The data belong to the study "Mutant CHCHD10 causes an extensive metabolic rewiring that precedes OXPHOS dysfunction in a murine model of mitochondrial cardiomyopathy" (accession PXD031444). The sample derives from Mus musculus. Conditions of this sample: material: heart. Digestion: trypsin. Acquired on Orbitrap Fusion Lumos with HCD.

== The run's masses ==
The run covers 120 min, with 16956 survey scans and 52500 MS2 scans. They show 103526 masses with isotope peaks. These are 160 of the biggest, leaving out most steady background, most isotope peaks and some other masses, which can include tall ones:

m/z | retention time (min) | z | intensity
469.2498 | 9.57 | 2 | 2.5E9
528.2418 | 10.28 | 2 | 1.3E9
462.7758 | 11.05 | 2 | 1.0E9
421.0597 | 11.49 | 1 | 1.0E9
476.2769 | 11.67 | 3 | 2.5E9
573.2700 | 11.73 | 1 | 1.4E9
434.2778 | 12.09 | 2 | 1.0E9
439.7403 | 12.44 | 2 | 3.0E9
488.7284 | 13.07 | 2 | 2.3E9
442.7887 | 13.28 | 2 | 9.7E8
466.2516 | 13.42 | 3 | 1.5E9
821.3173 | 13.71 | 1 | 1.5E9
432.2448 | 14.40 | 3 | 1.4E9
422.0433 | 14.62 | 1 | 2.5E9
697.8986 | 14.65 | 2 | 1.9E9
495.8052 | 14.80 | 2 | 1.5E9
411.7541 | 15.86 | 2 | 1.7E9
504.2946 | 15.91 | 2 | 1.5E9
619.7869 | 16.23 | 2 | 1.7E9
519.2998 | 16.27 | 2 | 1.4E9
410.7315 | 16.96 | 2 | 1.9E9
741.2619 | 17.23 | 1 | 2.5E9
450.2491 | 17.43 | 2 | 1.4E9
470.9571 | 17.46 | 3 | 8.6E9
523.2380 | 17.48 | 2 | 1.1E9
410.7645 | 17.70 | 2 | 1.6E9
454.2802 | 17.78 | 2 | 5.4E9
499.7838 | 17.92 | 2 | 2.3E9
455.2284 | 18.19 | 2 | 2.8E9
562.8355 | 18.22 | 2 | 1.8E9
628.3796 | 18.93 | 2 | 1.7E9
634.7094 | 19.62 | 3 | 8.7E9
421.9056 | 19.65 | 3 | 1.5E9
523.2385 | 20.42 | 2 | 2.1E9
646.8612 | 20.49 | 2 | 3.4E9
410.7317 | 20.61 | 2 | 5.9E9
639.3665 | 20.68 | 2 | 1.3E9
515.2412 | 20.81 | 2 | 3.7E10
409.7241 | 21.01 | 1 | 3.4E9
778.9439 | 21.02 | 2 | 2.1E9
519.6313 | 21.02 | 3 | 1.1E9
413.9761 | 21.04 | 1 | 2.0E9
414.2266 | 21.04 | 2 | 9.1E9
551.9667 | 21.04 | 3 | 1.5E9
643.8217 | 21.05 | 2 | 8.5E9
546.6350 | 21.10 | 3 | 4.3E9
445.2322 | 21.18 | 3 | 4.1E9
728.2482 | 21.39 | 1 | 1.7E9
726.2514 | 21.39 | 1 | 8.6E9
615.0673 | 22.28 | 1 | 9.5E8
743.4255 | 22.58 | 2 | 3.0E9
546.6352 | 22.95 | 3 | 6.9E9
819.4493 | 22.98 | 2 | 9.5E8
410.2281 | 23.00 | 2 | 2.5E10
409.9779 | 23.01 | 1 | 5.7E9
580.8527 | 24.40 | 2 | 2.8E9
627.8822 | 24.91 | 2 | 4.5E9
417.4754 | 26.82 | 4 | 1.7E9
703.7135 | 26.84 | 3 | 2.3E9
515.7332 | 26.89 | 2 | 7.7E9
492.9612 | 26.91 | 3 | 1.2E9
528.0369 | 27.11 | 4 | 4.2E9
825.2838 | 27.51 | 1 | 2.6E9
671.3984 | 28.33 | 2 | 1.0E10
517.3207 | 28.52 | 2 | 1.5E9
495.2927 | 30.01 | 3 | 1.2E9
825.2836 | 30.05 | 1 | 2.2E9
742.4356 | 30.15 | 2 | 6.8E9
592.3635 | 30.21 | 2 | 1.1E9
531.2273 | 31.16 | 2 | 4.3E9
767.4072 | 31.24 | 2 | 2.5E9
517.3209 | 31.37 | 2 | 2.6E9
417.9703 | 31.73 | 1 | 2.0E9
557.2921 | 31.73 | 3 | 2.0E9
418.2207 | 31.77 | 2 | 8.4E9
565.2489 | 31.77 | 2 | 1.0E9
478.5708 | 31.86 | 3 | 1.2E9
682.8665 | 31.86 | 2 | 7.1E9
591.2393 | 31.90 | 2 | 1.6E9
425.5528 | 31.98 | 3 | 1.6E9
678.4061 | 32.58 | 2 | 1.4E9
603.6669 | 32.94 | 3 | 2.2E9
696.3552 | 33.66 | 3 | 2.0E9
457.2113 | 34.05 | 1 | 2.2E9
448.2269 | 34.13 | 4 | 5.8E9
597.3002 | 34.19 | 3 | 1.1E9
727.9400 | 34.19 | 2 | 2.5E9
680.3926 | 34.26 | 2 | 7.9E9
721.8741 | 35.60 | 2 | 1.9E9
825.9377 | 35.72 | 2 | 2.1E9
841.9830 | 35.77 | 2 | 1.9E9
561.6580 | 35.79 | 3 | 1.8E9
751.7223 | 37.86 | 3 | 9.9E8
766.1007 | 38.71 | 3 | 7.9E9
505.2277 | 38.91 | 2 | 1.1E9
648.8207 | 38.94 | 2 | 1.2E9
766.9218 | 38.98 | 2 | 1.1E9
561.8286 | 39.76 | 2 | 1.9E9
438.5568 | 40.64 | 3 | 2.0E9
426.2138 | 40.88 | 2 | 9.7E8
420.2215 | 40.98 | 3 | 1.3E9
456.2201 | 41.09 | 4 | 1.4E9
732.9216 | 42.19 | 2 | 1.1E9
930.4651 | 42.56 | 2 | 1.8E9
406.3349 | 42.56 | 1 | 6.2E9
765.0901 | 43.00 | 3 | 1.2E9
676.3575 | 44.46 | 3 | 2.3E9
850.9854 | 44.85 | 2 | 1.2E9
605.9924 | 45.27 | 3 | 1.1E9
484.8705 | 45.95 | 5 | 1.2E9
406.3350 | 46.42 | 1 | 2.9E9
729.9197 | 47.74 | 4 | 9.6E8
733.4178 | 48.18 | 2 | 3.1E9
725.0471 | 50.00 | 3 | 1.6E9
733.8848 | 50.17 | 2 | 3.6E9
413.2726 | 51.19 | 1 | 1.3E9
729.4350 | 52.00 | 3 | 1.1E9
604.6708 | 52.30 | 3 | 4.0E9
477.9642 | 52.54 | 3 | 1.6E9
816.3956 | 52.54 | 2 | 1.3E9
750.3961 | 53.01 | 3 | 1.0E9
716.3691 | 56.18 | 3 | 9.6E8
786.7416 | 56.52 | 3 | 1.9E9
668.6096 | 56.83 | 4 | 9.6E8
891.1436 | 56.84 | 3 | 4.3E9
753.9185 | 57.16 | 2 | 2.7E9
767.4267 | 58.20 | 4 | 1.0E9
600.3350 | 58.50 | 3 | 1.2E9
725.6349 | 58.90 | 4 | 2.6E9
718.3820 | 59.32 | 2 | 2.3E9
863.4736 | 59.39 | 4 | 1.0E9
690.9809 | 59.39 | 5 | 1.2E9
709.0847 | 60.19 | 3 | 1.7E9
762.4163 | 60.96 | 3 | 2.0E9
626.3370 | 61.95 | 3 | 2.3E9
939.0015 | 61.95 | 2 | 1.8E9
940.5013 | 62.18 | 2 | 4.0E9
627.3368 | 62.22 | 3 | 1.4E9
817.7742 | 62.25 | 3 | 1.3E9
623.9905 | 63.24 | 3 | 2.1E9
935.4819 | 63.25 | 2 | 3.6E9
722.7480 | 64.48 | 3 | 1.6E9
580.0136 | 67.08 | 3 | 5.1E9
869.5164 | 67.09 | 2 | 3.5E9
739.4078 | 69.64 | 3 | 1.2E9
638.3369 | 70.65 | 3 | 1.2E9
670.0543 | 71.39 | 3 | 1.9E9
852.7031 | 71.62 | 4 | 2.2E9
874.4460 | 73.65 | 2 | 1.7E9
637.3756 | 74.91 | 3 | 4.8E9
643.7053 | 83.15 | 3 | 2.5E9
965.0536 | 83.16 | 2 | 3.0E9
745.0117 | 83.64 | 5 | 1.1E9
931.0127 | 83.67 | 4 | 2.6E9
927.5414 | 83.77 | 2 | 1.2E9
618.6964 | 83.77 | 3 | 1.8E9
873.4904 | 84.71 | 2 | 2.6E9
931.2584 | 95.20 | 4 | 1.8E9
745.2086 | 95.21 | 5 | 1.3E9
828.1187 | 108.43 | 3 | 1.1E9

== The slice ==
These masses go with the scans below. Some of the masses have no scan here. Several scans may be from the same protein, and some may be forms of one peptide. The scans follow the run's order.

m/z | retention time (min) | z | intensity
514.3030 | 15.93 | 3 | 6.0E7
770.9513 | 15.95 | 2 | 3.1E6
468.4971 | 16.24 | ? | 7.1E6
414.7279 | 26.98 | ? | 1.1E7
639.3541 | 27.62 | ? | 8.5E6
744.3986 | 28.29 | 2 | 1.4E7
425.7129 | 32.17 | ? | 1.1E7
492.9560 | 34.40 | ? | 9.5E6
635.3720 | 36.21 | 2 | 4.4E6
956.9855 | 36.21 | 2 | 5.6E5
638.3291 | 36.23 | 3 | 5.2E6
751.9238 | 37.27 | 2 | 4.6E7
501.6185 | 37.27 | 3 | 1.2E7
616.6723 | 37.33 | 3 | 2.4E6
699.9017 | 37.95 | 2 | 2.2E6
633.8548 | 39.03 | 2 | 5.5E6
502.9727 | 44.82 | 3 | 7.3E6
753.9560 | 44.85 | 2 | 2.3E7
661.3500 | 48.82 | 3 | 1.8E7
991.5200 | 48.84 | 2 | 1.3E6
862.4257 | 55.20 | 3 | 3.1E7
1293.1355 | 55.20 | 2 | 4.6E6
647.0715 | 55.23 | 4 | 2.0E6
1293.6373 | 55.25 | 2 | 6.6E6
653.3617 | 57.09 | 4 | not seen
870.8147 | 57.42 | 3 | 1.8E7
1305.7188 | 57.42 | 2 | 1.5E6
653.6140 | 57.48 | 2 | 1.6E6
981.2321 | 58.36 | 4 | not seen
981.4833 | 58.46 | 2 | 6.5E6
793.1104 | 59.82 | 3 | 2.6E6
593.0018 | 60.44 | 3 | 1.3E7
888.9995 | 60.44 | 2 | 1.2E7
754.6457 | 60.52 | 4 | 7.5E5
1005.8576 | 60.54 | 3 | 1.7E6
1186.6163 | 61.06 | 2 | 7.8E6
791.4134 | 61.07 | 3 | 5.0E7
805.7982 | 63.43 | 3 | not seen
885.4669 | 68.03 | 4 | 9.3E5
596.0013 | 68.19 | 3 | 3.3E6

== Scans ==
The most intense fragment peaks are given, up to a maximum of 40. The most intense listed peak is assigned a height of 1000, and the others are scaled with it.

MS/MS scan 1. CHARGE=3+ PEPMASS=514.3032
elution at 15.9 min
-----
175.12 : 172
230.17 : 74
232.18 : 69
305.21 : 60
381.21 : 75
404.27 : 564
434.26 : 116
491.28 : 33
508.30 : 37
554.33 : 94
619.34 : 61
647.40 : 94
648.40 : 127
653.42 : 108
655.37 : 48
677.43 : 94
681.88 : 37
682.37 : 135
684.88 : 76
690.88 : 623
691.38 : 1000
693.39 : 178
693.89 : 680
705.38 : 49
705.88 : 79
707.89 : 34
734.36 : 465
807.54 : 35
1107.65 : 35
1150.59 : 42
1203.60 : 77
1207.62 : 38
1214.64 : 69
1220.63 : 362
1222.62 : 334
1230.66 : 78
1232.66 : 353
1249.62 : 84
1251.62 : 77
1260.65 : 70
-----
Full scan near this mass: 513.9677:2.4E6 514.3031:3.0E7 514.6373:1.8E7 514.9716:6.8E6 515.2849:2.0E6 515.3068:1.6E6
Ion assignments: y4++ = 404.27, b4 = 734.36, y1 = 175.12, b1 = 434.26, y3-NH3 = 677.43, y7++ = 554.33, b3 = 619.34, tag ion = 305.21, p-H2O+++ = 508.30, y7 = 1107.65, y4 = 807.54, b2 = 491.28
Peptide candidates: {"[+304.2071]-EGQDISK[+304.2071]R": "firm"}
Source protein: Titin (Ttn, A2ASS6)

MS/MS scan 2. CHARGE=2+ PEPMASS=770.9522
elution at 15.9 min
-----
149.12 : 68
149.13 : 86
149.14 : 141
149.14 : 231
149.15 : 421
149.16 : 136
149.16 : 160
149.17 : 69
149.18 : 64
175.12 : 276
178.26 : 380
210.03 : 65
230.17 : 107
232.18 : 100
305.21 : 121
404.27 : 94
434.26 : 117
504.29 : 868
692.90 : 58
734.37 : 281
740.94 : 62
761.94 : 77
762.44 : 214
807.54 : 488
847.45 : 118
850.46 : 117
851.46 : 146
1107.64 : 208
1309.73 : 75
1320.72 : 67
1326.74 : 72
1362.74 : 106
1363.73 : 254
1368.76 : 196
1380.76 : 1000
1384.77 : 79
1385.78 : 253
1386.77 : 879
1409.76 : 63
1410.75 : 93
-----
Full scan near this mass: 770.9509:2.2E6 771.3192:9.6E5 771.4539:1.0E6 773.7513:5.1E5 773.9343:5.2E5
Same neutral mass as scan 1, in a different charge state and at about the same time. The peaks in common include scan 1's b1, b4, y1, y4, y4++ and y7.
Ion assignments: y4 = 807.54, b4 = 734.37, y1 = 175.12, p-NH3++ = 762.44, y7 = 1107.64, tag ion = 305.21, b5 = 847.45, b1 = 434.26, y4++ = 404.27, p-H2O++ = 761.94
Peptide candidates: {"[+304.2071]-EGQDISK[+304.2071]R": "good"}
Source protein: Titin (Ttn, A2ASS6)

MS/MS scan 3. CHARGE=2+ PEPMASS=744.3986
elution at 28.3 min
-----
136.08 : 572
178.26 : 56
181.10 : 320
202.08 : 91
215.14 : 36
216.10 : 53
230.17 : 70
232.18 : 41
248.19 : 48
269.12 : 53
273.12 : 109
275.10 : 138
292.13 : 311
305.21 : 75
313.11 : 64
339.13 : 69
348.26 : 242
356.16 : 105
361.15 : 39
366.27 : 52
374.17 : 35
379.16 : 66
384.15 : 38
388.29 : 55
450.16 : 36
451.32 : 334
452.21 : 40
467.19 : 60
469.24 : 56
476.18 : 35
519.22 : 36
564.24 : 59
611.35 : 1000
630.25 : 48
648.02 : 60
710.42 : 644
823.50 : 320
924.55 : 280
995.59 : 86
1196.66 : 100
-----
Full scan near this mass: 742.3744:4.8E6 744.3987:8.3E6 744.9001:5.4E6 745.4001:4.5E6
Ion assignments: y2 = 611.35, y3 = 710.42, immonium Y = 136.08, y1 = 451.32, y4 = 823.50, b2 = 292.13, y5 = 924.55, b2-NH3 = 275.10, int(SNA) = 273.12, y8 = 1196.66, int(SN) = 202.08, y6 = 995.59, tag ion = 305.21, b3 = 379.16, b5 = 564.24, int(QS) = 216.10, b3-H2O = 361.15, int(TL) = 215.14, int(SNAT) = 374.17, b4-NH3 = 476.18
Peptide candidates: {"YQSNATLVC[+57.0215]K[+304.2071]": "firm"}
Source protein: Titin (Ttn, A2ASS6)

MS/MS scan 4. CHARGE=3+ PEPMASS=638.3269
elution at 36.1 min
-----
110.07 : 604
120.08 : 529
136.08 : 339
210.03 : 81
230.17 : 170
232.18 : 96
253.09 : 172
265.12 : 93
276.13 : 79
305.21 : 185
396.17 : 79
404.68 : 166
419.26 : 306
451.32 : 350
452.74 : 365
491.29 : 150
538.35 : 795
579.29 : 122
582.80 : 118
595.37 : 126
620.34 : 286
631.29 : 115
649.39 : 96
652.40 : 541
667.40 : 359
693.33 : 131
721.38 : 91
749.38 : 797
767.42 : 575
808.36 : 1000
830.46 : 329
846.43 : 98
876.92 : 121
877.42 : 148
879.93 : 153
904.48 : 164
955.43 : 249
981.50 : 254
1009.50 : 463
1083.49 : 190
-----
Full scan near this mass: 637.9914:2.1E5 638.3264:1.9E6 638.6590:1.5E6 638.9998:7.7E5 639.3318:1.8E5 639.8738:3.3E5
Ion assignments: b3 = 749.38, y2 = 538.35, immonium H = 110.07, y5 = 767.42, y4 = 652.40, b5 = 1009.50, y6++ = 452.74, y1 = 451.32, immonium Y = 136.08, b2 = 620.34, a5 = 981.50, tag ion = 305.21, int(HD) = 253.09, y6 = 904.48, b1 = 491.29, y3 = 595.37, y8++ = 582.80, b7++ = 631.29, b4 = 846.43, a3 = 721.38
Peptide candidates: {"[+304.2071]-WEEPYHDGGSK[+304.2071]": "firm"}
Source protein: Titin (Ttn, A2ASS6)
Likely also present: [+304.2071]-NC[+57.0215]NDFQYESK[+304.2071] (3+, m/z 638.32): b2 = 579.29, y3 = 667.40, b3 = 693.33, b4 = 808.36, y4 = 830.46, b5 = 955.43, b6 = 1083.49

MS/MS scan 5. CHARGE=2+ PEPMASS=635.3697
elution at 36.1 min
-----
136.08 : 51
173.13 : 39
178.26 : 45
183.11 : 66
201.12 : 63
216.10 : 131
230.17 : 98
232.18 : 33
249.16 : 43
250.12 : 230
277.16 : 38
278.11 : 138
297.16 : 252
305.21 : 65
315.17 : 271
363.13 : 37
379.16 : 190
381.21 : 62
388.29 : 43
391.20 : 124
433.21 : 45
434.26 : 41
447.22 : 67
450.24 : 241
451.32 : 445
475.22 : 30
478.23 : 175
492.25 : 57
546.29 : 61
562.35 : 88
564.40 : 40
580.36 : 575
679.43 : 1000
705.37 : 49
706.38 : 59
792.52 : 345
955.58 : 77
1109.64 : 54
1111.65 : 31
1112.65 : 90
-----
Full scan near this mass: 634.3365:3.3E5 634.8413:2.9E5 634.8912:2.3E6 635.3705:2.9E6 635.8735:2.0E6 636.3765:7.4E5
Ion assignments: y3 = 679.43, y2 = 580.36, y1 = 451.32, y4 = 792.52, b3 = 315.17, b3-H2O = 297.16, a4 = 450.24, int(NY-CO) = 250.12, int(TNY) = 379.16, b4 = 478.23, int(NY) = 278.11, int(TN) = 216.10, int(NYI) = 391.20, y2-H2O = 562.35, y5 = 955.58, b2-H2O = 183.11, tag ion = 305.21, b2 = 201.12, int(TNYI) = 492.25, immonium Y = 136.08, int(YI-CO) = 249.16, a2 = 173.13, int(YI) = 277.16
Peptide candidates: {"VTNYIVEK[+304.2071]": "good"}
Source protein: Titin (Ttn, A2ASS6)

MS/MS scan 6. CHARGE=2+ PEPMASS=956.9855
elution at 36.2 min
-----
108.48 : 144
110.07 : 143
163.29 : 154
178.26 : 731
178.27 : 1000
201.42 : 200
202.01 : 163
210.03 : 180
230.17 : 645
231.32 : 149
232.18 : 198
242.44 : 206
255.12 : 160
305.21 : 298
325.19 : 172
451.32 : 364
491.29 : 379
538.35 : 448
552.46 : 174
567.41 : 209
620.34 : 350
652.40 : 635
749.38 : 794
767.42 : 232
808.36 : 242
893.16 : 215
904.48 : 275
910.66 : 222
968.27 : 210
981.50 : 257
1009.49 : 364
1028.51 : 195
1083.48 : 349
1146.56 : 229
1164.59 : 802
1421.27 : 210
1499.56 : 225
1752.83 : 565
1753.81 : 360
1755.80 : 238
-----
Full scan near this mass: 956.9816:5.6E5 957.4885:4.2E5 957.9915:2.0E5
The same neutral mass as scan 4, at another charge and at about the same time. The peaks in common include that scan's b2, b3, b5, y1, y2, y4, y5 and y6.
Ion assignments: y8 = 1164.59, b3 = 749.38, y4 = 652.40, y2 = 538.35, b1 = 491.29, b5 = 1009.49, y1 = 451.32, b2 = 620.34, tag ion = 305.21, y6 = 904.48, a5 = 981.50, y5 = 767.42, immonium H = 110.07
Peptide candidates: {"[+304.2071]-WEEPYHDGGSK[+304.2071]": "firm"}
Source protein: Titin (Ttn, A2ASS6)

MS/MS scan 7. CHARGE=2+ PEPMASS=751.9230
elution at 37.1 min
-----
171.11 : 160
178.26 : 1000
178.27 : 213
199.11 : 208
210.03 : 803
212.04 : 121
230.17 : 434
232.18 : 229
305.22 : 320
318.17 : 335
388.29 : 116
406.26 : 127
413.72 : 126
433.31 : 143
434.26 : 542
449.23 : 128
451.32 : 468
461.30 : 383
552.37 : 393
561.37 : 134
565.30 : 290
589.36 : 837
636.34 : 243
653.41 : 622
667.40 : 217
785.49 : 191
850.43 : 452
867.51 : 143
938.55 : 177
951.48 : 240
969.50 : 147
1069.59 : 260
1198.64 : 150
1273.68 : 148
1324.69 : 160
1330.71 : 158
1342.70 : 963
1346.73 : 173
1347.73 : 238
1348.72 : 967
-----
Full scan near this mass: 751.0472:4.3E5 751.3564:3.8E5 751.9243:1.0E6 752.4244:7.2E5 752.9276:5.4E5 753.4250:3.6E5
Ion assignments: y3 = 653.41, b1 = 434.26, y1 = 451.32, b5 = 850.43, y2 = 552.37, tag ion = 305.22, b2 = 565.30, y7 = 1069.59, b3 = 636.34, b6 = 951.48, y6 = 938.55, y5 = 867.51, y1-H2O = 433.31, a1 = 406.26
Peptide candidates: {"[+304.2071]-EMADVTTK[+304.2071]": "firm"}
Source protein: Titin (Ttn, A2ASS6)

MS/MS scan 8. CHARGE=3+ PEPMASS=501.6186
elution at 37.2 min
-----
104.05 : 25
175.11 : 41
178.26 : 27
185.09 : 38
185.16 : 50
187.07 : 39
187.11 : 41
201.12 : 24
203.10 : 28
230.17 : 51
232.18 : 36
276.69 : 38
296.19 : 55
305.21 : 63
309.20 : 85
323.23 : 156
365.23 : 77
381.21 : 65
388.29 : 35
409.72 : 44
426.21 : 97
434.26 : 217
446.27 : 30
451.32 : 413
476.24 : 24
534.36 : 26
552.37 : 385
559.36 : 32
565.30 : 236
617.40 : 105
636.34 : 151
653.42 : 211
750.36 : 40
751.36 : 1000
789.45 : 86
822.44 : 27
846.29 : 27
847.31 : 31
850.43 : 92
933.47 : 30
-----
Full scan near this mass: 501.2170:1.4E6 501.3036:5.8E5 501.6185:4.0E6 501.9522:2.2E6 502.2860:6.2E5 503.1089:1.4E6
Same neutral mass as scan 7, in a different charge state and at about the same time. Shared peaks include that scan's b1, b2, b3, b5, y1, y2 and y3.
Ion assignments: b4 = 751.36, y1 = 451.32, y2 = 552.37, b2 = 565.30, b1 = 434.26, y3 = 653.42, b3 = 636.34, b5 = 850.43, tag ion = 305.21, int(TT-CO) = 175.11, int(AD) = 187.07, int(TT-H2O) = 185.09, y2++ = 276.69, b6-H2O = 933.47, int(TT) = 203.10, a5 = 822.44, y2-H2O = 534.36, immonium M = 104.05, int(VT) = 201.12
Peptide candidates: {"[+304.2071]-EMADVTTK[+304.2071]": "firm"}
Source protein: Titin (Ttn, A2ASS6)

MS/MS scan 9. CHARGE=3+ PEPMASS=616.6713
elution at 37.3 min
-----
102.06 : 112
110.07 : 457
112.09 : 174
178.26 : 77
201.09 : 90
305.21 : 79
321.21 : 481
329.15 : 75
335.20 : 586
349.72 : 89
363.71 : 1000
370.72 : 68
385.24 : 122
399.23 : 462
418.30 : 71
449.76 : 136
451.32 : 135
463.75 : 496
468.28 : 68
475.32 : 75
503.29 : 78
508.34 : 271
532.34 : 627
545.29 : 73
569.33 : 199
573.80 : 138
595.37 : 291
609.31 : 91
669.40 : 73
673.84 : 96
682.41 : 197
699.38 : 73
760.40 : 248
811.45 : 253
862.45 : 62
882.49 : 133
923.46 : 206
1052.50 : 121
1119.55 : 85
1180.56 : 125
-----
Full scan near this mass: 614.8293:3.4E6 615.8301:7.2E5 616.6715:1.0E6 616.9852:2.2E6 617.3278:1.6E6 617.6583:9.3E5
Ion assignments: y3 = 595.37, y2 = 508.34, b4 = 811.45, b2 = 569.33, b3 = 682.41, y1 = 451.32, b5 = 882.49, immonium E = 102.06, tag ion = 305.21, b1 = 468.28
Peptide candidates: {"[+304.2071]-YTIEAENQSGK[+304.2071]": "firm"}
Source protein: Titin (Ttn, A2ASS6)

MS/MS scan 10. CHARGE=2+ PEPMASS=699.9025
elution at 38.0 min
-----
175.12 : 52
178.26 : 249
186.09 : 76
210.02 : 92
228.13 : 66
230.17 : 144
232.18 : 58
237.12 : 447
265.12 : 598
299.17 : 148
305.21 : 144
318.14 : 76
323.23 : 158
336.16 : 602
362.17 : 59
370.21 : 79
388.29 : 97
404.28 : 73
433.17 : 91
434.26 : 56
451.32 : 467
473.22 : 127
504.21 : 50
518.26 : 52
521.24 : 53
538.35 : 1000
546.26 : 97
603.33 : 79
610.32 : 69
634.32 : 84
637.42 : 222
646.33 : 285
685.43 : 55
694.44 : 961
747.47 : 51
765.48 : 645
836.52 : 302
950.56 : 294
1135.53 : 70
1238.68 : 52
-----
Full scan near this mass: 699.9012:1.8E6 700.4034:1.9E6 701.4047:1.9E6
Ion assignments: y2 = 538.35, y4 = 694.44, y5 = 765.48, b3 = 336.16, b2 = 265.12, y1 = 451.32, a2 = 237.12, y6 = 836.52, y7 = 950.56, y3 = 637.42, int(ALN) = 299.17, tag ion = 305.21, b5-NH3 = 546.26, b6 = 634.32, int(ALNA) = 370.21, b3-H2O = 318.14, int(NA) = 186.09, int(LN) = 228.13, y5-H2O = 747.47
Peptide candidates: {"TYALNAAGVSK[+304.2071]": "firm"}
Source protein: Titin (Ttn, A2ASS6)

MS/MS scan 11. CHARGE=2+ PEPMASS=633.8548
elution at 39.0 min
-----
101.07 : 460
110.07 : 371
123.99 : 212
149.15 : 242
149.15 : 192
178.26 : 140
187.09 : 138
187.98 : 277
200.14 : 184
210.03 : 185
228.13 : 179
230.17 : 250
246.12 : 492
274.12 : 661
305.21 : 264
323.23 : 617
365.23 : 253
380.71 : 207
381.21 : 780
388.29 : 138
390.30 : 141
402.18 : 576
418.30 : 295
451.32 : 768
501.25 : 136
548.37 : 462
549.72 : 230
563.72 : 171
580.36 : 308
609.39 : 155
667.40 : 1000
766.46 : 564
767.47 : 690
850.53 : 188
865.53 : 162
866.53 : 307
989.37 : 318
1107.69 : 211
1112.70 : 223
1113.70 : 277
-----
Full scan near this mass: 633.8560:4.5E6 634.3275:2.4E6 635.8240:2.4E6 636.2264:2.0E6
Ion assignments: y3 = 667.40, y1 = 451.32, b2 = 274.12, b3 = 402.18, y4 = 766.46, a2 = 246.12, immonium Q = 101.07, y2 = 580.36, tag ion = 305.21, y5 = 865.53, b4 = 501.25
Peptide candidates: {"SWQVVSEK[+304.2071]": "firm"}
Source protein: Titin (Ttn, A2ASS6)

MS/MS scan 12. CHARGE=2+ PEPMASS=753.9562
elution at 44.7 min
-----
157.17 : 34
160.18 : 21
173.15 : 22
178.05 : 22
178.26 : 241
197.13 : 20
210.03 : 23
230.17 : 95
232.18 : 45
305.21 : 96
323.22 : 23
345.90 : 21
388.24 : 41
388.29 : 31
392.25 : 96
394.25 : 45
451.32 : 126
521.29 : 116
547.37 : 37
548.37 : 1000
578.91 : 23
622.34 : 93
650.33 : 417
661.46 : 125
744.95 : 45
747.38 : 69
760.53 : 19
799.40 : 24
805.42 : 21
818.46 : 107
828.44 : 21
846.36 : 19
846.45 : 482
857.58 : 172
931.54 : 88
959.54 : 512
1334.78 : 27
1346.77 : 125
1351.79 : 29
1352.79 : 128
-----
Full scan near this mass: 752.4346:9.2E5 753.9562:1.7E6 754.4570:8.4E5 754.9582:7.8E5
Ion assignments: y2 = 548.37, b6 = 959.54, b5 = 846.45, b3 = 650.33, y5 = 857.58, y1 = 451.32, y3 = 661.46, b2 = 521.29, a5 = 818.46, tag ion = 305.21, b1 = 392.25, a3 = 622.34, a6 = 931.54, b4 = 747.38, p-H2O++ = 744.95, b5-H2O = 828.44, int(PV) = 197.13, y4 = 760.53
Peptide candidates: {"[+304.2071]-SEEPVIPK[+304.2071]": "firm"}
Source protein: Titin (Ttn, A2ASS6)

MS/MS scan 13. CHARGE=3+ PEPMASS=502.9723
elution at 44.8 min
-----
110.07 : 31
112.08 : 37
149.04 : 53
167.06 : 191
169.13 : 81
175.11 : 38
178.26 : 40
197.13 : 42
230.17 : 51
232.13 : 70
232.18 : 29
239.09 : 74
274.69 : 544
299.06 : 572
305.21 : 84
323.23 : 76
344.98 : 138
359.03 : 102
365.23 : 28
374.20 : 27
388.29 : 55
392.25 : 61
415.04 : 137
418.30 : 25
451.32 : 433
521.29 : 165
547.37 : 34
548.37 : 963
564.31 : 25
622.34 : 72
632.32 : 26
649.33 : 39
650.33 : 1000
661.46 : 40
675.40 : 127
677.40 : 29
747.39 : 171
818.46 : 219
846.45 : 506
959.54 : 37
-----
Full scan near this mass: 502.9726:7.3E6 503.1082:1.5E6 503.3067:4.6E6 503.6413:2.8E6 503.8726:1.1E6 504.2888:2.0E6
Same neutral mass as scan 12, at another charge and at about the same time. Recurring here: scan 12's b2, b3, b4, b5, b6, y1, y2 and y3.
Ion assignments: b3 = 650.33, y2 = 548.37, y2++ = 274.69, b5 = 846.45, y1 = 451.32, a5 = 818.46, b4 = 747.39, b2 = 521.29, tag ion = 305.21, int(PV-CO) = 169.13, a3 = 622.34, b1 = 392.25, int(PV) = 197.13, y3 = 661.46, b6 = 959.54, b3-H2O = 632.32
Peptide candidates: {"[+304.2071]-SEEPVIPK[+304.2071]": "firm"}
Source protein: Titin (Ttn, A2ASS6)

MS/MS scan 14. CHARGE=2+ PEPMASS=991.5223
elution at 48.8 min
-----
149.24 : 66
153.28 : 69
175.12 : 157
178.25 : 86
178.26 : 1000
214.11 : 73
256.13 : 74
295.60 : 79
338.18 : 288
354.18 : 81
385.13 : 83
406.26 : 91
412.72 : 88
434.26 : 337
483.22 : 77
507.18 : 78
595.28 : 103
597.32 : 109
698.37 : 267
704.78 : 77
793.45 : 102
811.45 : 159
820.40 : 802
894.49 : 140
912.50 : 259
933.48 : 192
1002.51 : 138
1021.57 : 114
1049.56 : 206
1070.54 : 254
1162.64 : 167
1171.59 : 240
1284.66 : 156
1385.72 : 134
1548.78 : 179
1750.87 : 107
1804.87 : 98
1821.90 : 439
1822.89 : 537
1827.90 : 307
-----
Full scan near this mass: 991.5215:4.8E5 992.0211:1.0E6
Ion assignments: y7 = 820.40, b1 = 434.26, y2 = 338.18, b3 = 698.37, b5 = 912.50, y9 = 1070.54, y10 = 1171.59, b6 = 1049.56, y8 = 933.48, y13 = 1548.78, b7 = 1162.64, b4 = 811.45, y1 = 175.12, y11 = 1284.66, b5-H2O = 894.49, y12 = 1385.72, a6 = 1021.57, b2 = 597.32, y5 = 595.28, b4-H2O = 793.45, a1 = 406.26, int(PQGA) = 354.18, int(PQGAE) = 483.22
Peptide candidates: {"[+304.2071]-EYTLTHLPQGAEYR": "firm"}
Source protein: Titin (Ttn, A2ASS6)

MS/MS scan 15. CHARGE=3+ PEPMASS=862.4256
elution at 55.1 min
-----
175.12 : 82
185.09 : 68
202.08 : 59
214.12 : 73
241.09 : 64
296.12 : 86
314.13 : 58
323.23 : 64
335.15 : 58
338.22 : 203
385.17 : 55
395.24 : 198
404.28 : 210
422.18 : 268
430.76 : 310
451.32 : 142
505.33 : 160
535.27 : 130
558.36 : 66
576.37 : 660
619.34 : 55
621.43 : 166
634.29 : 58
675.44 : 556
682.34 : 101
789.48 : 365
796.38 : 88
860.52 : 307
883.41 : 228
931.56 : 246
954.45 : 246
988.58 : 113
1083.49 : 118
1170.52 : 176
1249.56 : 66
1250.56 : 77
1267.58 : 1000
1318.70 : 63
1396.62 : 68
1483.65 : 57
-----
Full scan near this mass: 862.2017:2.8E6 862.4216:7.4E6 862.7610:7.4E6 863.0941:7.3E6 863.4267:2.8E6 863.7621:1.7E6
Ion assignments: y11 = 1267.58, b3 = 576.37, b4 = 675.44, b5 = 789.48, b6 = 860.52, y3 = 422.18, y8 = 954.45, b7 = 931.56, y7 = 883.41, b1 = 404.28, y10 = 1170.52, b2 = 505.33, y4 = 535.27, y9 = 1083.49, b8 = 988.58, y5 = 682.34, y6 = 796.38, int(SEP-H2O) = 296.12, y1 = 175.12, y11-NH3 = 1250.56, int(VN) = 214.12, int(PS) = 185.09, y12 = 1396.62, b3-H2O = 558.36, y11-H2O = 1249.56, b11 = 1318.70, int(NS) = 202.08, int(SEP) = 314.13, y11++ = 634.29, y2 = 335.15, y13 = 1483.65, int(PSEA) = 385.17
Peptide candidates: {"[+304.2071]-VTAVNAAGNSEPSEASNFISC[+57.0215]R": "firm"}
Source protein: Titin (Ttn, A2ASS6)

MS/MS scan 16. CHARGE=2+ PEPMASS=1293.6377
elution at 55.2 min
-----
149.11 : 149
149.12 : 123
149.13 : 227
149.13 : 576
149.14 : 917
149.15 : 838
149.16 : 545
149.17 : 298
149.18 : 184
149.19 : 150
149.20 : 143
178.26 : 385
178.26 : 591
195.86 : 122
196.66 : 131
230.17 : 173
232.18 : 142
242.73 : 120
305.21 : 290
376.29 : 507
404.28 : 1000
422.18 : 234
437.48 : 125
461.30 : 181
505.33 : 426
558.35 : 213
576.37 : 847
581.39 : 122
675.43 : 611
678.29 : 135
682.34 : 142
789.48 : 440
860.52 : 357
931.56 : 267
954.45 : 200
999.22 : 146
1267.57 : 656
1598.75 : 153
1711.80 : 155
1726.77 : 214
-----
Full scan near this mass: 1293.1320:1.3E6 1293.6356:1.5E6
Ion assignments: b1 = 404.28, b3 = 576.37, y11 = 1267.57, b4 = 675.43, a1 = 376.29, b5 = 789.48, b2 = 505.33, b6 = 860.52, tag ion = 305.21, b7 = 931.56, y3 = 422.18, b3-H2O = 558.35, y8 = 954.45, y5 = 682.34
Peptide candidates: {"[+304.2071]-VTAVNAAGNSEPSEASNFISC[+57.0215]R selected as M+1": "firm"}
Source protein: Titin (Ttn, A2ASS6)

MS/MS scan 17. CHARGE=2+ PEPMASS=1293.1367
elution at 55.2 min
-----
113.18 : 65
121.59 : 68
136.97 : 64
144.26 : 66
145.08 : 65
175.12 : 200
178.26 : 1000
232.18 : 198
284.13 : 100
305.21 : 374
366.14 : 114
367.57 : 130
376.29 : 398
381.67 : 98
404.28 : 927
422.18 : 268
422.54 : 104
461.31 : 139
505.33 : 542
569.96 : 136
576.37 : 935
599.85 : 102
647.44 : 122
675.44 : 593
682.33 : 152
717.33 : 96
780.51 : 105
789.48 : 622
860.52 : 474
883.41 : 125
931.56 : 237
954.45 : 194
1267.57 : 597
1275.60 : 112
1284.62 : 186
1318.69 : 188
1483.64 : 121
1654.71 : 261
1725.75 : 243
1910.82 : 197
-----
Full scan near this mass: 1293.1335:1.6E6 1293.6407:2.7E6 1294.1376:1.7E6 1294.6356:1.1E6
The same neutral mass as scan 15, in a different charge state and at about the same time. The peaks in common include scan 15's b11, y1, y3, y5, y7, y8, y11 and y13.
Ion assignments: b3 = 576.37, b1 = 404.28, b5 = 789.48, y11 = 1267.57, b4 = 675.44, b2 = 505.33, b6 = 860.52, a1 = 376.29, tag ion = 305.21, y3 = 422.18, y15 = 1654.71, y16 = 1725.75, b7 = 931.56, y1 = 175.12, y18 = 1910.82, y8 = 954.45, b11 = 1318.69, p-NH3++ = 1284.62, y5 = 682.33, y7 = 883.41, a4 = 647.44, y13 = 1483.64
Peptide candidates: {"[+304.2071]-VTAVNAAGNSEPSEASNFISC[+57.0215]R": "firm"}
Source protein: Titin (Ttn, A2ASS6)

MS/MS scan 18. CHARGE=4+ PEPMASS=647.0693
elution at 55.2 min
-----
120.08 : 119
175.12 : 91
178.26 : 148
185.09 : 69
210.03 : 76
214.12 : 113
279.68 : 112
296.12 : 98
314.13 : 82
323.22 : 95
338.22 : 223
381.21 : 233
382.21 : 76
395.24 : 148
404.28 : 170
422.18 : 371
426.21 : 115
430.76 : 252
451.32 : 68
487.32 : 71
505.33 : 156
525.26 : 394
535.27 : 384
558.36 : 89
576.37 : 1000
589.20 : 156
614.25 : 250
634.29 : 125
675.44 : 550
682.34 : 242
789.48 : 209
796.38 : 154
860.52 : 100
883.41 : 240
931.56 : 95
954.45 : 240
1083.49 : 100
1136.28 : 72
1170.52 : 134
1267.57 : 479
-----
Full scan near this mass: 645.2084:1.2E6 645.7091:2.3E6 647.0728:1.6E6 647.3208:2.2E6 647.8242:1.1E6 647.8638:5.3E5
Same neutral mass as scan 15, at another charge and at about the same time. The peaks in common include scan 15's y5, y6, y7, y8, y9, y10, y11 and y11++.
Ion assignments: b3 = 576.37, b4 = 675.44, y11 = 1267.57, y4 = 535.27, y3 = 422.18, y5 = 682.34, y7 = 883.41, y8 = 954.45, b5 = 789.48, b1 = 404.28, b2 = 505.33, y6 = 796.38, y10 = 1170.52, y11++ = 634.29, immonium F = 120.08, int(VN) = 214.12, y9 = 1083.49, b6 = 860.52, int(SEP-H2O) = 296.12, b7 = 931.56, y1 = 175.12, b3-H2O = 558.36, int(SEP) = 314.13, b2-H2O = 487.32, int(PS) = 185.09
Peptide candidates: {"[+304.2071]-VTAVNAAGNSEPSEASNFISC[+57.0215]R": "firm"}
Source protein: Titin (Ttn, A2ASS6)

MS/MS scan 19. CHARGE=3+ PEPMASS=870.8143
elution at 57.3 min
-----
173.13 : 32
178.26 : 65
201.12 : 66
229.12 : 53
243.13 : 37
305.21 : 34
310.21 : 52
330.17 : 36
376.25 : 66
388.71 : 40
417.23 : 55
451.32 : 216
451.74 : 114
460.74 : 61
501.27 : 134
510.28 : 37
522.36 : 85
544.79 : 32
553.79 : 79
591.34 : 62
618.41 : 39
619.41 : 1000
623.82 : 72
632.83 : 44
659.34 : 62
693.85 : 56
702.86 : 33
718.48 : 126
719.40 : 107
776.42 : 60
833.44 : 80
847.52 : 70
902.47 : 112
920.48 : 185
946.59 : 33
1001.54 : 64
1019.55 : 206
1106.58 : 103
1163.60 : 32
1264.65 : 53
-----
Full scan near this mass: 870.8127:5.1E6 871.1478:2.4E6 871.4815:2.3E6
Ion assignments: y3 = 619.41, y1 = 451.32, b8 = 1019.55, b7 = 920.48, y4 = 718.48, b7-H2O = 902.47, b4 = 719.40, b9 = 1106.58, y2 = 522.36, b6 = 833.44, y5 = 847.52, b1 = 376.25, int(SL) = 201.12, b8-H2O = 1001.54, b3 = 591.34, b5 = 776.42, int(EV) = 229.12, b11 = 1264.65, y3++ = 310.21, int(LE) = 243.13, int(SLE) = 330.17, tag ion = 305.21, y6 = 946.59, b10 = 1163.60, int(SL-CO) = 173.13
Peptide candidates: {"[+304.2071]-ATNQGGSVSGTASLEVEVPAK[+304.2071]": "firm"}
Source protein: Titin (Ttn, A2ASS6)

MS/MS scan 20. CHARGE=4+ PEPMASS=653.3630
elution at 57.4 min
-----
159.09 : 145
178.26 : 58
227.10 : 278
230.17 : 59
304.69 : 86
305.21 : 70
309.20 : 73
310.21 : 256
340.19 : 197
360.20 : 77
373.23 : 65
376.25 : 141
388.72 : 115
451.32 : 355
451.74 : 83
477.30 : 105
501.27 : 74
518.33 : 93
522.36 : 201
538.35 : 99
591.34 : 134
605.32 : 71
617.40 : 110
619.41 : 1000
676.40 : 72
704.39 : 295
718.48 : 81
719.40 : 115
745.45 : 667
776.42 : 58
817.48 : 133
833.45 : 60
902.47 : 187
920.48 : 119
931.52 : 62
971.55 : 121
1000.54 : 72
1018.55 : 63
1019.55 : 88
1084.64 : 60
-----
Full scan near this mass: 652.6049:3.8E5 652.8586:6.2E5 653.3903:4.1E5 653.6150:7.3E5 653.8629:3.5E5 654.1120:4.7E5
Same neutral mass as scan 19, in a different charge state and at about the same time. Recurring here: that scan's b6, b7, b8, y1, y2, y3, y3++ and y4.
Ion assignments: y3 = 619.41, y1 = 451.32, y3++ = 310.21, y2 = 522.36, b7-H2O = 902.47, b1 = 376.25, b3 = 591.34, b7 = 920.48, b4 = 719.40, b2 = 477.30, b8 = 1019.55, y4 = 718.48, tag ion = 305.21, b6 = 833.45, b5 = 776.42
Peptide candidates: {"[+304.2071]-ATNQGGSVSGTASLEVEVPAK[+304.2071]": "firm"}
Source protein: Titin (Ttn, A2ASS6)

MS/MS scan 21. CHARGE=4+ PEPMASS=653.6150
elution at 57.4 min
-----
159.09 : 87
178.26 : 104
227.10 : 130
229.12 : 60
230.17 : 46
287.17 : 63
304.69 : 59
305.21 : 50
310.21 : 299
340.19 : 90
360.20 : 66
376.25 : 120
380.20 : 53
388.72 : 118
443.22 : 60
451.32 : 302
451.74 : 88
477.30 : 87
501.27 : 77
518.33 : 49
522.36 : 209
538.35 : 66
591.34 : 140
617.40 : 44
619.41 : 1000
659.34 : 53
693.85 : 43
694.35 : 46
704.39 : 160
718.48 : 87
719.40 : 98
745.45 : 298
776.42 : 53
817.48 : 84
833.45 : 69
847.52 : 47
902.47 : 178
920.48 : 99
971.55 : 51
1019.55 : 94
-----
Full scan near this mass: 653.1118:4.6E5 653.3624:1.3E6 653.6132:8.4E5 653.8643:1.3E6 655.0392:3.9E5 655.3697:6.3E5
Ion assignments: y3 = 619.41, y1 = 451.32, y3++ = 310.21, y2 = 522.36, b7-H2O = 902.47, b3 = 591.34, b1 = 376.25, b7 = 920.48, b4 = 719.40, b8 = 1019.55, b2 = 477.30, y4 = 718.48, b6 = 833.45, int(EV) = 229.12, b5 = 776.42, tag ion = 305.21, y5 = 847.52
Peptide candidates: {"[+304.2071]-ATNQGGSVSGTASLEVEVPAK[+304.2071] selected as M+1": "firm"}
Source protein: Titin (Ttn, A2ASS6)

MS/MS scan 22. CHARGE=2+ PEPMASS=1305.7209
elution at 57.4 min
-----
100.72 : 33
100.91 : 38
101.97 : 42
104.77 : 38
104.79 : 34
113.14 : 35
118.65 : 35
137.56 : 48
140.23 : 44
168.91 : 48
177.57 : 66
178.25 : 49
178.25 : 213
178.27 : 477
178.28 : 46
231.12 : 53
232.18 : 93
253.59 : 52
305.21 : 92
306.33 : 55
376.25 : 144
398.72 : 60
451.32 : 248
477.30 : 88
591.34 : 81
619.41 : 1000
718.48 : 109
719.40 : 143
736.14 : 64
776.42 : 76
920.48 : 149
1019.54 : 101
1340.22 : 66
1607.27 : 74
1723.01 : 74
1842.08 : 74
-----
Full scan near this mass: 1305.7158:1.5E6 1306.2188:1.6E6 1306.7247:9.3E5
Same neutral mass as scan 20, at another charge and at about the same time. The peaks in common include scan 20's b3, b4, b5, b7, b8, y1, y3 and y4.
Ion assignments: y3 = 619.41, y1 = 451.32, b7 = 920.48, b1 = 376.25, b4 = 719.40, y4 = 718.48, b8 = 1019.54, tag ion = 305.21, b2 = 477.30, b3 = 591.34, b5 = 776.42
Peptide candidates: {"[+304.2071]-ATNQGGSVSGTASLEVEVPAK[+304.2071]": "firm"}
Source protein: Titin (Ttn, A2ASS6)

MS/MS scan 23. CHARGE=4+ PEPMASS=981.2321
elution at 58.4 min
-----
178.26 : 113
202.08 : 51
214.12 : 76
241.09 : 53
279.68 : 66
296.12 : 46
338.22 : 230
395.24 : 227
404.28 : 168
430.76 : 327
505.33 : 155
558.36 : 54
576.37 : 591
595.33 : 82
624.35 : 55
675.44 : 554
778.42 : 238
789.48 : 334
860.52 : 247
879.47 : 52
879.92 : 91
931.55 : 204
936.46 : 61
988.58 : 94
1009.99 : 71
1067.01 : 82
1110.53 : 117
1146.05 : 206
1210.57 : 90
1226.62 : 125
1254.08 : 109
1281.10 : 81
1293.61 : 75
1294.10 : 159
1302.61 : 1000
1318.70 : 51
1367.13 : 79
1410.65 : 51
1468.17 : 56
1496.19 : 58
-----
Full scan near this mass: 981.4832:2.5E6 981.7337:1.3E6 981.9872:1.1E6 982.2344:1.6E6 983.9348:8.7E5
Against scan 17, this peptide measures about 1336.64 Da heavier. The peaks in common include that scan's b1, b2, b3, b4, b5, b6, b7 and b11.
Ion assignments: y24++ = 1302.61, b3 = 576.37, b4 = 675.44, b5 = 789.48, b6 = 860.52, y8 = 778.42, y21++ = 1146.05, b7 = 931.55, b1 = 404.28, y24-NH3++ = 1294.10, b2 = 505.33, y12 = 1226.62, y20++ = 1110.53, y23++ = 1254.08, b8 = 988.58, y16++ = 879.92, y22++ = 1210.57, y19++ = 1067.01, y25++ = 1367.13, int(VN) = 214.12, y24-H2O++ = 1293.61, y18++ = 1009.99, y17++ = 936.46, y28++ = 1496.19, y6 = 624.35, b3-H2O = 558.36, y9 = 879.47, b11 = 1318.70, int(NS) = 202.08, y26++ = 1410.65
Peptide candidates: {"[+304.2071]-VTAVNAAGNSEPSEASNFISC[+57.0215]REPSYTPGPPSAPR": "firm"}
Source protein: Titin (Ttn, A2ASS6)

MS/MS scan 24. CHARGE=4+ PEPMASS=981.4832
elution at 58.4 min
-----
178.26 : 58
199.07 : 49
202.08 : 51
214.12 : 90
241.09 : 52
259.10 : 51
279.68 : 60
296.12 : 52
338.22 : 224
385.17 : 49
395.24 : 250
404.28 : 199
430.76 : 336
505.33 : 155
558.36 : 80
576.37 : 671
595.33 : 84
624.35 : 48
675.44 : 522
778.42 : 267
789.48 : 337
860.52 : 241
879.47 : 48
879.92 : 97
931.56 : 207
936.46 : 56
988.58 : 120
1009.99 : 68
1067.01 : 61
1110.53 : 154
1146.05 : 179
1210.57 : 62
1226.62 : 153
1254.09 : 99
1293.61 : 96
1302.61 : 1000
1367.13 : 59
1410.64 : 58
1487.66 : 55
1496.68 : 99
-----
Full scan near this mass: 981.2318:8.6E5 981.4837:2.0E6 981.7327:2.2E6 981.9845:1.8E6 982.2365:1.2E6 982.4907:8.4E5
Ion assignments: y24++ = 1302.61, b3 = 576.37, b4 = 675.44, b5 = 789.48, y8 = 778.42, b6 = 860.52, b7 = 931.56, b1 = 404.28, y21++ = 1146.05, b2 = 505.33, y20++ = 1110.53, y12 = 1226.62, b8 = 988.58, y23++ = 1254.09, y16++ = 879.92, y24-H2O++ = 1293.61, int(VN) = 214.12, b3-H2O = 558.36, y18++ = 1009.99, y22++ = 1210.57, y19++ = 1067.01, y25++ = 1367.13, y26++ = 1410.64, y17++ = 936.46, y28-NH3++ = 1487.66, int(GNS-H2O) = 241.09, int(NS) = 202.08, int(GNS) = 259.10, int(PSEA) = 385.17, y9 = 879.47, y6 = 624.35
Peptide candidates: {"[+304.2071]-VTAVNAAGNSEPSEASNFISC[+57.0215]REPSYTPGPPSAPR selected as M+1": "firm"}
Source protein: Titin (Ttn, A2ASS6)

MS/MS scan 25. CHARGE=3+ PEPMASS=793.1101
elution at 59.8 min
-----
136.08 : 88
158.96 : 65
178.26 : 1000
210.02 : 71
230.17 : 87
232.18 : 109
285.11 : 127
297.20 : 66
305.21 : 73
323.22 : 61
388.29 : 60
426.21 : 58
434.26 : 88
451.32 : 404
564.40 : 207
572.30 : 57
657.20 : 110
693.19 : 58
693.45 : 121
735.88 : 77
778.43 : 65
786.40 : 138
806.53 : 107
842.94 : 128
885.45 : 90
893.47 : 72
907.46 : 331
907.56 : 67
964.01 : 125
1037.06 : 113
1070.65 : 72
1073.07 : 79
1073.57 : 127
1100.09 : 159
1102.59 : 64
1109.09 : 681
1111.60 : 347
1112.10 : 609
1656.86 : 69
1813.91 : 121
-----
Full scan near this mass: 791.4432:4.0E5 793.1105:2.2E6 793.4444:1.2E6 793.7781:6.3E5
Ion assignments: y1 = 451.32, b13++ = 907.46, y2 = 564.40, b11++ = 786.40, b12++ = 842.94, b14++ = 964.01, b13 = 1813.91, y3 = 693.45, y4 = 806.53, b1 = 434.26, immonium Y = 136.08, b10++ = 735.88, tag ion = 305.21, y6 = 1070.65
Peptide candidates: {"[+304.2071]-ETTIRDTGEYTLELK[+304.2071]": "firm"}
Source protein: Titin (Ttn, A2ASS6)

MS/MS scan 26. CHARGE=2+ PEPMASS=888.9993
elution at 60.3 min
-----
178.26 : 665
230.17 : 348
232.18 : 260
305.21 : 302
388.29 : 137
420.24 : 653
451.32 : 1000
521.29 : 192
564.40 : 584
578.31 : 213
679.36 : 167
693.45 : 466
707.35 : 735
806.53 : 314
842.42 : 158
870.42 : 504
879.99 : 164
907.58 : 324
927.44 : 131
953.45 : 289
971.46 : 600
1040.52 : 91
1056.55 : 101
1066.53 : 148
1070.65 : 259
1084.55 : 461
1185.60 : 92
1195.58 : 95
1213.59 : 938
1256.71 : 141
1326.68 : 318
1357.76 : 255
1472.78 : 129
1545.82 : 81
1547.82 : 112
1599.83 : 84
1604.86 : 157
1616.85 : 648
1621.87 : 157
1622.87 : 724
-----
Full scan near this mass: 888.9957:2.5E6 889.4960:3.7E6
Compared with scan 25, the neutral mass is about 600.32 Da lighter. Shared peaks include that scan's y1, y2, y3, y4 and y6. Moved by the same mass: that scan's b13 to 1213.59 (b8 here).
Ion assignments: y1 = 451.32, b8 = 1213.59, b4 = 707.35, b1 = 420.24, b6 = 971.46, y2 = 564.40, b5 = 870.42, y3 = 693.45, b7 = 1084.55, y5 = 907.58, b9 = 1326.68, y4 = 806.53, tag ion = 305.21, b6-H2O = 953.45, y6 = 1070.65, y9 = 1357.76, b3 = 578.31, b2 = 521.29, a4 = 679.36, p-H2O++ = 879.99, a5 = 842.42, b7-H2O = 1066.53, y8 = 1256.71, a7 = 1056.55, b8-H2O = 1195.58, a8 = 1185.60
Peptide candidates: {"[+304.2071]-DTGEYTLELK[+304.2071]": "firm"}
Source protein: Titin (Ttn, A2ASS6)

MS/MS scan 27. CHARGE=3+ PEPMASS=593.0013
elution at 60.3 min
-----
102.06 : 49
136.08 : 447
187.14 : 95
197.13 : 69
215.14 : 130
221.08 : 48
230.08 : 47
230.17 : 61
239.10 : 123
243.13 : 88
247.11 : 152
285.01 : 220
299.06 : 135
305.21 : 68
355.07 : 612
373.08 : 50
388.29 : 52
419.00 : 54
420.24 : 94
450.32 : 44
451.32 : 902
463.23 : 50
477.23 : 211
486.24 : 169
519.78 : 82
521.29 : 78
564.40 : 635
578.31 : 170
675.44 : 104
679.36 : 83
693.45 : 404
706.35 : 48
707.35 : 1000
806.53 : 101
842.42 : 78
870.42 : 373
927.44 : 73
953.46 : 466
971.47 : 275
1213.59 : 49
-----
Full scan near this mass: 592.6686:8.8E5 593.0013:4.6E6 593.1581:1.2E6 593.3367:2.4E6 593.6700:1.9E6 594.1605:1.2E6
Same neutral mass as scan 26, in a different charge state and at about the same time. Recurring here: that scan's b4, b5, b6, b8, y1, y2, y3 and y4.
Ion assignments: b4 = 707.35, y1 = 451.32, y2 = 564.40, b6-H2O = 953.46, immonium Y = 136.08, y3 = 693.45, b5 = 870.42, b6 = 971.47, b3 = 578.31, int(TL) = 215.14, y3-H2O = 675.44, y4 = 806.53, int(TL-CO) = 187.14, b1 = 420.24, int(LE) = 243.13, a4 = 679.36, a5 = 842.42, b2 = 521.29, int(TL-H2O) = 197.13, tag ion = 305.21, b8 = 1213.59, immonium E = 102.06
Peptide candidates: {"[+304.2071]-DTGEYTLELK[+304.2071]": "firm"}
Source protein: Titin (Ttn, A2ASS6)

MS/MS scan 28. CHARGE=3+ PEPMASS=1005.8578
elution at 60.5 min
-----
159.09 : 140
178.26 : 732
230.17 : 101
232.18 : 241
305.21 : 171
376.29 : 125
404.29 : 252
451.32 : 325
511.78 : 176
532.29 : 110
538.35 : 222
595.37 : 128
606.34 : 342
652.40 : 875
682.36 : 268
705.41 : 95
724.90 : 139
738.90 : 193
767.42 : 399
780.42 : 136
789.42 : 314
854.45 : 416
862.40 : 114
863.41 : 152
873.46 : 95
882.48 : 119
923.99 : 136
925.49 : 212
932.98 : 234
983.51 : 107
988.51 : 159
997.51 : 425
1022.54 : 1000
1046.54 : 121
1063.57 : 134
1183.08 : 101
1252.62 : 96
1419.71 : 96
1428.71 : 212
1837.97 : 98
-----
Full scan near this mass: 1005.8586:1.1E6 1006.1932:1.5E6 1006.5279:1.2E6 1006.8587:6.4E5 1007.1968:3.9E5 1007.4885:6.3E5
Ion assignments: y8 = 1022.54, y4 = 652.40, b15++ = 997.51, y6 = 854.45, y5 = 767.42, b3 = 606.34, y1 = 451.32, b12++ = 789.42, b10++ = 682.36, b1 = 404.29, b14++ = 932.98, y2 = 538.35, y7 = 925.49, b11++ = 738.90, y8++ = 511.78, tag ion = 305.21, b15-H2O++ = 988.51, immonium W = 159.09, b14-H2O++ = 923.99, b12-H2O++ = 780.42, b7 = 1063.57, y3 = 595.37, a1 = 376.29, b7-NH3 = 1046.54, b7++ = 532.29, y10 = 1252.62, b4 = 705.41, b13-H2O++ = 873.46
Peptide candidates: {"[+304.2071]-VSDVSRDSVNLTWTEPASDGGSK[+304.2071]": "firm"}
Source protein: Titin (Ttn, A2ASS6)

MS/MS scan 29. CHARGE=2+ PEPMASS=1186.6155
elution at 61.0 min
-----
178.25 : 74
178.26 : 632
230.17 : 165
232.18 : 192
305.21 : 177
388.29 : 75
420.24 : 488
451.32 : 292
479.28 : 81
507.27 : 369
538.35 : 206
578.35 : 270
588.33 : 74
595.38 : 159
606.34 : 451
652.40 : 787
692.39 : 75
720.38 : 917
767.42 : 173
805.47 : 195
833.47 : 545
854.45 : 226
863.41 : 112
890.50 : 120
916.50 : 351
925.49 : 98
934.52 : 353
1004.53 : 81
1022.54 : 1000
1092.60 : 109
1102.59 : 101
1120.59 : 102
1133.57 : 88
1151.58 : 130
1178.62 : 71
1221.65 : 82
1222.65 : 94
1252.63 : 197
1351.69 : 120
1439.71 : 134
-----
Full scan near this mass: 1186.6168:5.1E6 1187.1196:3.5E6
Relative to scan 28, this peptide measures about 643.34 Da lighter. Recurring here: scan 28's y2, y3, y4, y5, y6, y7, y8 and y10. Shifted by that mass: scan 28's b7 to 420.24 (b1 here).
Ion assignments: y8 = 1022.54, b4 = 720.38, y4 = 652.40, b5 = 833.47, b1 = 420.24, b3 = 606.34, b2 = 507.27, b6 = 934.52, b6-H2O = 916.50, y1 = 451.32, a3 = 578.35, y6 = 854.45, y2 = 538.35, y10 = 1252.63, a5 = 805.47, tag ion = 305.21, y5 = 767.42, y3 = 595.38, y9 = 1151.58, a7 = 1092.60, b7 = 1120.59, b7-H2O = 1102.59, y7 = 925.49, b8 M+1 = 1222.65, y9-H2O = 1133.57, b8 = 1221.65, y8-H2O = 1004.53, a2 = 479.28, a4 = 692.39, b3-H2O = 588.33
Peptide candidates: {"[+304.2071]-DSVNLTWTEPASDGGSK[+304.2071]": "firm"}
Source protein: Titin (Ttn, A2ASS6)

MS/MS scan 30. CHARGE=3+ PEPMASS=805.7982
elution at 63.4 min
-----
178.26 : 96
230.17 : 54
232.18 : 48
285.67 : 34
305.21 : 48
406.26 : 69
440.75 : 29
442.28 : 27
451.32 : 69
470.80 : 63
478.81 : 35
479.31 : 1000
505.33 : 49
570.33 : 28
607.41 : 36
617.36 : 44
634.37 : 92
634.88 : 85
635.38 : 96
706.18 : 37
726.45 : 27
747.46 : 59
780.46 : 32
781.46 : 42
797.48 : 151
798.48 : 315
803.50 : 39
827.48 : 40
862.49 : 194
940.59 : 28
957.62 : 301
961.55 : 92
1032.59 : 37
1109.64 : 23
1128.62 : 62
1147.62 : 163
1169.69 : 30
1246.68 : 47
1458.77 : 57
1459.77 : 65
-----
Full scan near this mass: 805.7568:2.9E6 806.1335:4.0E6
Ion assignments: y6++ = 479.31, y6 = 957.62, b5 = 862.49, b8 = 1147.62, y9++ M+1 = 635.38, b6 = 961.55, b3 = 634.37, y9++ = 634.88, y1 = 451.32, b1 = 406.26, b11 M+1 = 1459.77, y6-NH3++ = 470.80, b4 = 747.46, b11 = 1458.77, b2 = 505.33, tag ion = 305.21, b9 = 1246.68, b7 = 1032.59, y3 = 607.41, y8 = 1169.69, y6-NH3 = 940.59
Peptide candidates: {"[+304.2071]-TVELDVADVPDPPRGVK[+304.2071]": "firm"}
Source protein: Titin (Ttn, A2ASS6)

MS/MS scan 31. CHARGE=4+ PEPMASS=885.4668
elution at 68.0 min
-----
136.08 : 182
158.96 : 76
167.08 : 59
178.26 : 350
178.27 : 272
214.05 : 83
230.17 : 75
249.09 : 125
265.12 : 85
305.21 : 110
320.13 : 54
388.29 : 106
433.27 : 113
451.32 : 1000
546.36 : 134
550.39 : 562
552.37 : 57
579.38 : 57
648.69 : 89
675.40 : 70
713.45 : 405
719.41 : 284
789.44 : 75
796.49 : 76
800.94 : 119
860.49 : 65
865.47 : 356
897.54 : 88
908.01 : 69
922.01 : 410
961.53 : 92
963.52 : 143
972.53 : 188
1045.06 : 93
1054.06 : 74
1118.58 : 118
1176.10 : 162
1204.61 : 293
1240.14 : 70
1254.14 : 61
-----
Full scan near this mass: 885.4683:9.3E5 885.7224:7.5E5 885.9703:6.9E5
Ion assignments: y1 = 451.32, y2 = 550.39, b10++ = 922.01, y3 = 713.45, b9++ = 865.47, b15++ = 1204.61, b7++ = 719.41, b11++ = 972.53, immonium Y = 136.08, b14++ = 1176.10, b11-H2O++ = 963.52, b2 = 546.36, int(TM[+15.9949]) = 249.09, b8++ = 800.94, b13++ = 1118.58, b1 = 433.27, tag ion = 305.21, b12-H2O++ = 1045.06, y5 = 961.53, y5-CH4SO = 897.54, int(TY) = 265.12, y4-CH4SO = 796.49, b4 = 789.44, b12++ = 1054.06, b3 = 675.40, y4 = 860.49, b16++ = 1254.14, int(ATM[+15.9949]) = 320.13
Peptide candidates: {"[+304.2071]-QLENSEK[+304.2071]YEITYEDGVATM[+15.9949]YVK[+304.2071]": "firm"}
Source protein: Titin (Ttn, A2ASS6)

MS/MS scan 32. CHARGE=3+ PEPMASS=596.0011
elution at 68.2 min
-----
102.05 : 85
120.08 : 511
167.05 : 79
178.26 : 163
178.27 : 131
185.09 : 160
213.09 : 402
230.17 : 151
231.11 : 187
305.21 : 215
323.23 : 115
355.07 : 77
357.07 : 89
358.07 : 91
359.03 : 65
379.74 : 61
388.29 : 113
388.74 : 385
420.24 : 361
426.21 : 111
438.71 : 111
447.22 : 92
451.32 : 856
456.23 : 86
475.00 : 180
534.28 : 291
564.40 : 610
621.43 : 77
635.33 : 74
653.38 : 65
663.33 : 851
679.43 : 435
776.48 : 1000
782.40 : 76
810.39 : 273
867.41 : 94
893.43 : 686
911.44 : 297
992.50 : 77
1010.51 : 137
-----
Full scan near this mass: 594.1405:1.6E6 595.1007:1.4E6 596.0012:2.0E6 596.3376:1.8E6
Ion assignments: y4 = 776.48, y1 = 451.32, b3 = 663.33, b5-H2O = 893.43, y2 = 564.40, immonium F = 120.08, y3 = 679.43, int(PD) = 213.09, y4++ = 388.74, b1 = 420.24, b5 = 911.44, b2 = 534.28, b4 = 810.39, tag ion = 305.21, int(PD-CO) = 185.09, b6 = 1010.51, immonium E = 102.05, b6-H2O = 992.50, a4 = 782.40, a3 = 635.33, y4-H2O++ = 379.74
Peptide candidates: {"[+304.2071]-N[+0.9840]NEFTVPDLK[+304.2071]": "firm"}
Source protein: Titin (Ttn, A2ASS6)

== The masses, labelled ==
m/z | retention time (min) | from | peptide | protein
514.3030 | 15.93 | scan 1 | [+304.2071]-EGQDISK[+304.2071]R | Ttn
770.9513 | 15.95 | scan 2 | [+304.2071]-EGQDISK[+304.2071]R | Ttn
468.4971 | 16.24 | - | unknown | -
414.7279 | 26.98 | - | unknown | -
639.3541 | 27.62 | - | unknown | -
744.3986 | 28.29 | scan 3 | YQSNATLVC[+57.0215]K[+304.2071] | Ttn
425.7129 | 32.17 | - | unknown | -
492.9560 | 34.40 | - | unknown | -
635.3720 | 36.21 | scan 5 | VTNYIVEK[+304.2071] | Ttn
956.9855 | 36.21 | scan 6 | [+304.2071]-WEEPYHDGGSK[+304.2071] | Ttn
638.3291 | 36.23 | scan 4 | [+304.2071]-WEEPYHDGGSK[+304.2071] | Ttn
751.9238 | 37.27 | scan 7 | [+304.2071]-EMADVTTK[+304.2071] | Ttn
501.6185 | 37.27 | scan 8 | [+304.2071]-EMADVTTK[+304.2071] | Ttn
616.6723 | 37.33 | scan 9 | [+304.2071]-YTIEAENQSGK[+304.2071] | Ttn
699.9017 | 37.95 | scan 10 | TYALNAAGVSK[+304.2071] | Ttn
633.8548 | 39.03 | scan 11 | SWQVVSEK[+304.2071] | Ttn
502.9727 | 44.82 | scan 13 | [+304.2071]-SEEPVIPK[+304.2071] | Ttn
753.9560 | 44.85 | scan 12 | [+304.2071]-SEEPVIPK[+304.2071] | Ttn
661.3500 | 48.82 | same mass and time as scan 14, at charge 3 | [+304.2071]-EYTLTHLPQGAEYR | Ttn
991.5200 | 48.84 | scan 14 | [+304.2071]-EYTLTHLPQGAEYR | Ttn
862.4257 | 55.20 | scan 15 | [+304.2071]-VTAVNAAGNSEPSEASNFISC[+57.0215]R | Ttn
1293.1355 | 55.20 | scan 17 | [+304.2071]-VTAVNAAGNSEPSEASNFISC[+57.0215]R | Ttn
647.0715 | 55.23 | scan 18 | [+304.2071]-VTAVNAAGNSEPSEASNFISC[+57.0215]R | Ttn
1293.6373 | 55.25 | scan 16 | [+304.2071]-VTAVNAAGNSEPSEASNFISC[+57.0215]R selected as M+1 | Ttn
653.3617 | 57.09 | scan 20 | [+304.2071]-ATNQGGSVSGTASLEVEVPAK[+304.2071] | Ttn
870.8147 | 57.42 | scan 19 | [+304.2071]-ATNQGGSVSGTASLEVEVPAK[+304.2071] | Ttn
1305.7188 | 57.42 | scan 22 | [+304.2071]-ATNQGGSVSGTASLEVEVPAK[+304.2071] | Ttn
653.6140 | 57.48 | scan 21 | [+304.2071]-ATNQGGSVSGTASLEVEVPAK[+304.2071] selected as M+1 | Ttn
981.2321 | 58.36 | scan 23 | [+304.2071]-VTAVNAAGNSEPSEASNFISC[+57.0215]REPSYTPGPPSAPR | Ttn
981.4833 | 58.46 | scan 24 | [+304.2071]-VTAVNAAGNSEPSEASNFISC[+57.0215]REPSYTPGPPSAPR selected as M+1 | Ttn
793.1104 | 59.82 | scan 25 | [+304.2071]-ETTIRDTGEYTLELK[+304.2071] | Ttn
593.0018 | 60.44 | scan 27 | [+304.2071]-DTGEYTLELK[+304.2071] | Ttn
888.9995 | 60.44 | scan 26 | [+304.2071]-DTGEYTLELK[+304.2071] | Ttn
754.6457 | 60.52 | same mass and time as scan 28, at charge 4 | [+304.2071]-VSDVSRDSVNLTWTEPASDGGSK[+304.2071] | Ttn
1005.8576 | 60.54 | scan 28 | [+304.2071]-VSDVSRDSVNLTWTEPASDGGSK[+304.2071] | Ttn
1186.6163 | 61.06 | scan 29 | [+304.2071]-DSVNLTWTEPASDGGSK[+304.2071] | Ttn
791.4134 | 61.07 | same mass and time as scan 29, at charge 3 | [+304.2071]-DSVNLTWTEPASDGGSK[+304.2071] | Ttn
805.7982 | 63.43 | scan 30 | [+304.2071]-TVELDVADVPDPPRGVK[+304.2071] | Ttn
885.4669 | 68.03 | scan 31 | [+304.2071]-QLENSEK[+304.2071]YEITYEDGVATM[+15.9949]YVK[+304.2071] | Ttn
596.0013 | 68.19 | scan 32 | [+304.2071]-N[+0.9840]NEFTVPDLK[+304.2071] | Ttn

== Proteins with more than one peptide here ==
- Scans 1, 2, 3, 4, 5, 6, 7, 8, 9, 10, 11, 12, 13, 14, 15, 16, 17, 18, 19, 20, 21, 22, 23, 24, 25, 26, 27, 28, 29, 30, 31 and 32: 20 peptides of Titin (Ttn, A2ASS6). These scans cover residues 30283-30290, 30650-30660, 30704-30714, 31104-31138, 31188-31197, 31304-31314, 31589-31603, 31880-31893, 31962-31969, 32105-32112, 32327-32334, 32730-32739, 32793-32813, 32902-32949 and 33397-33418 of its 35213 residues.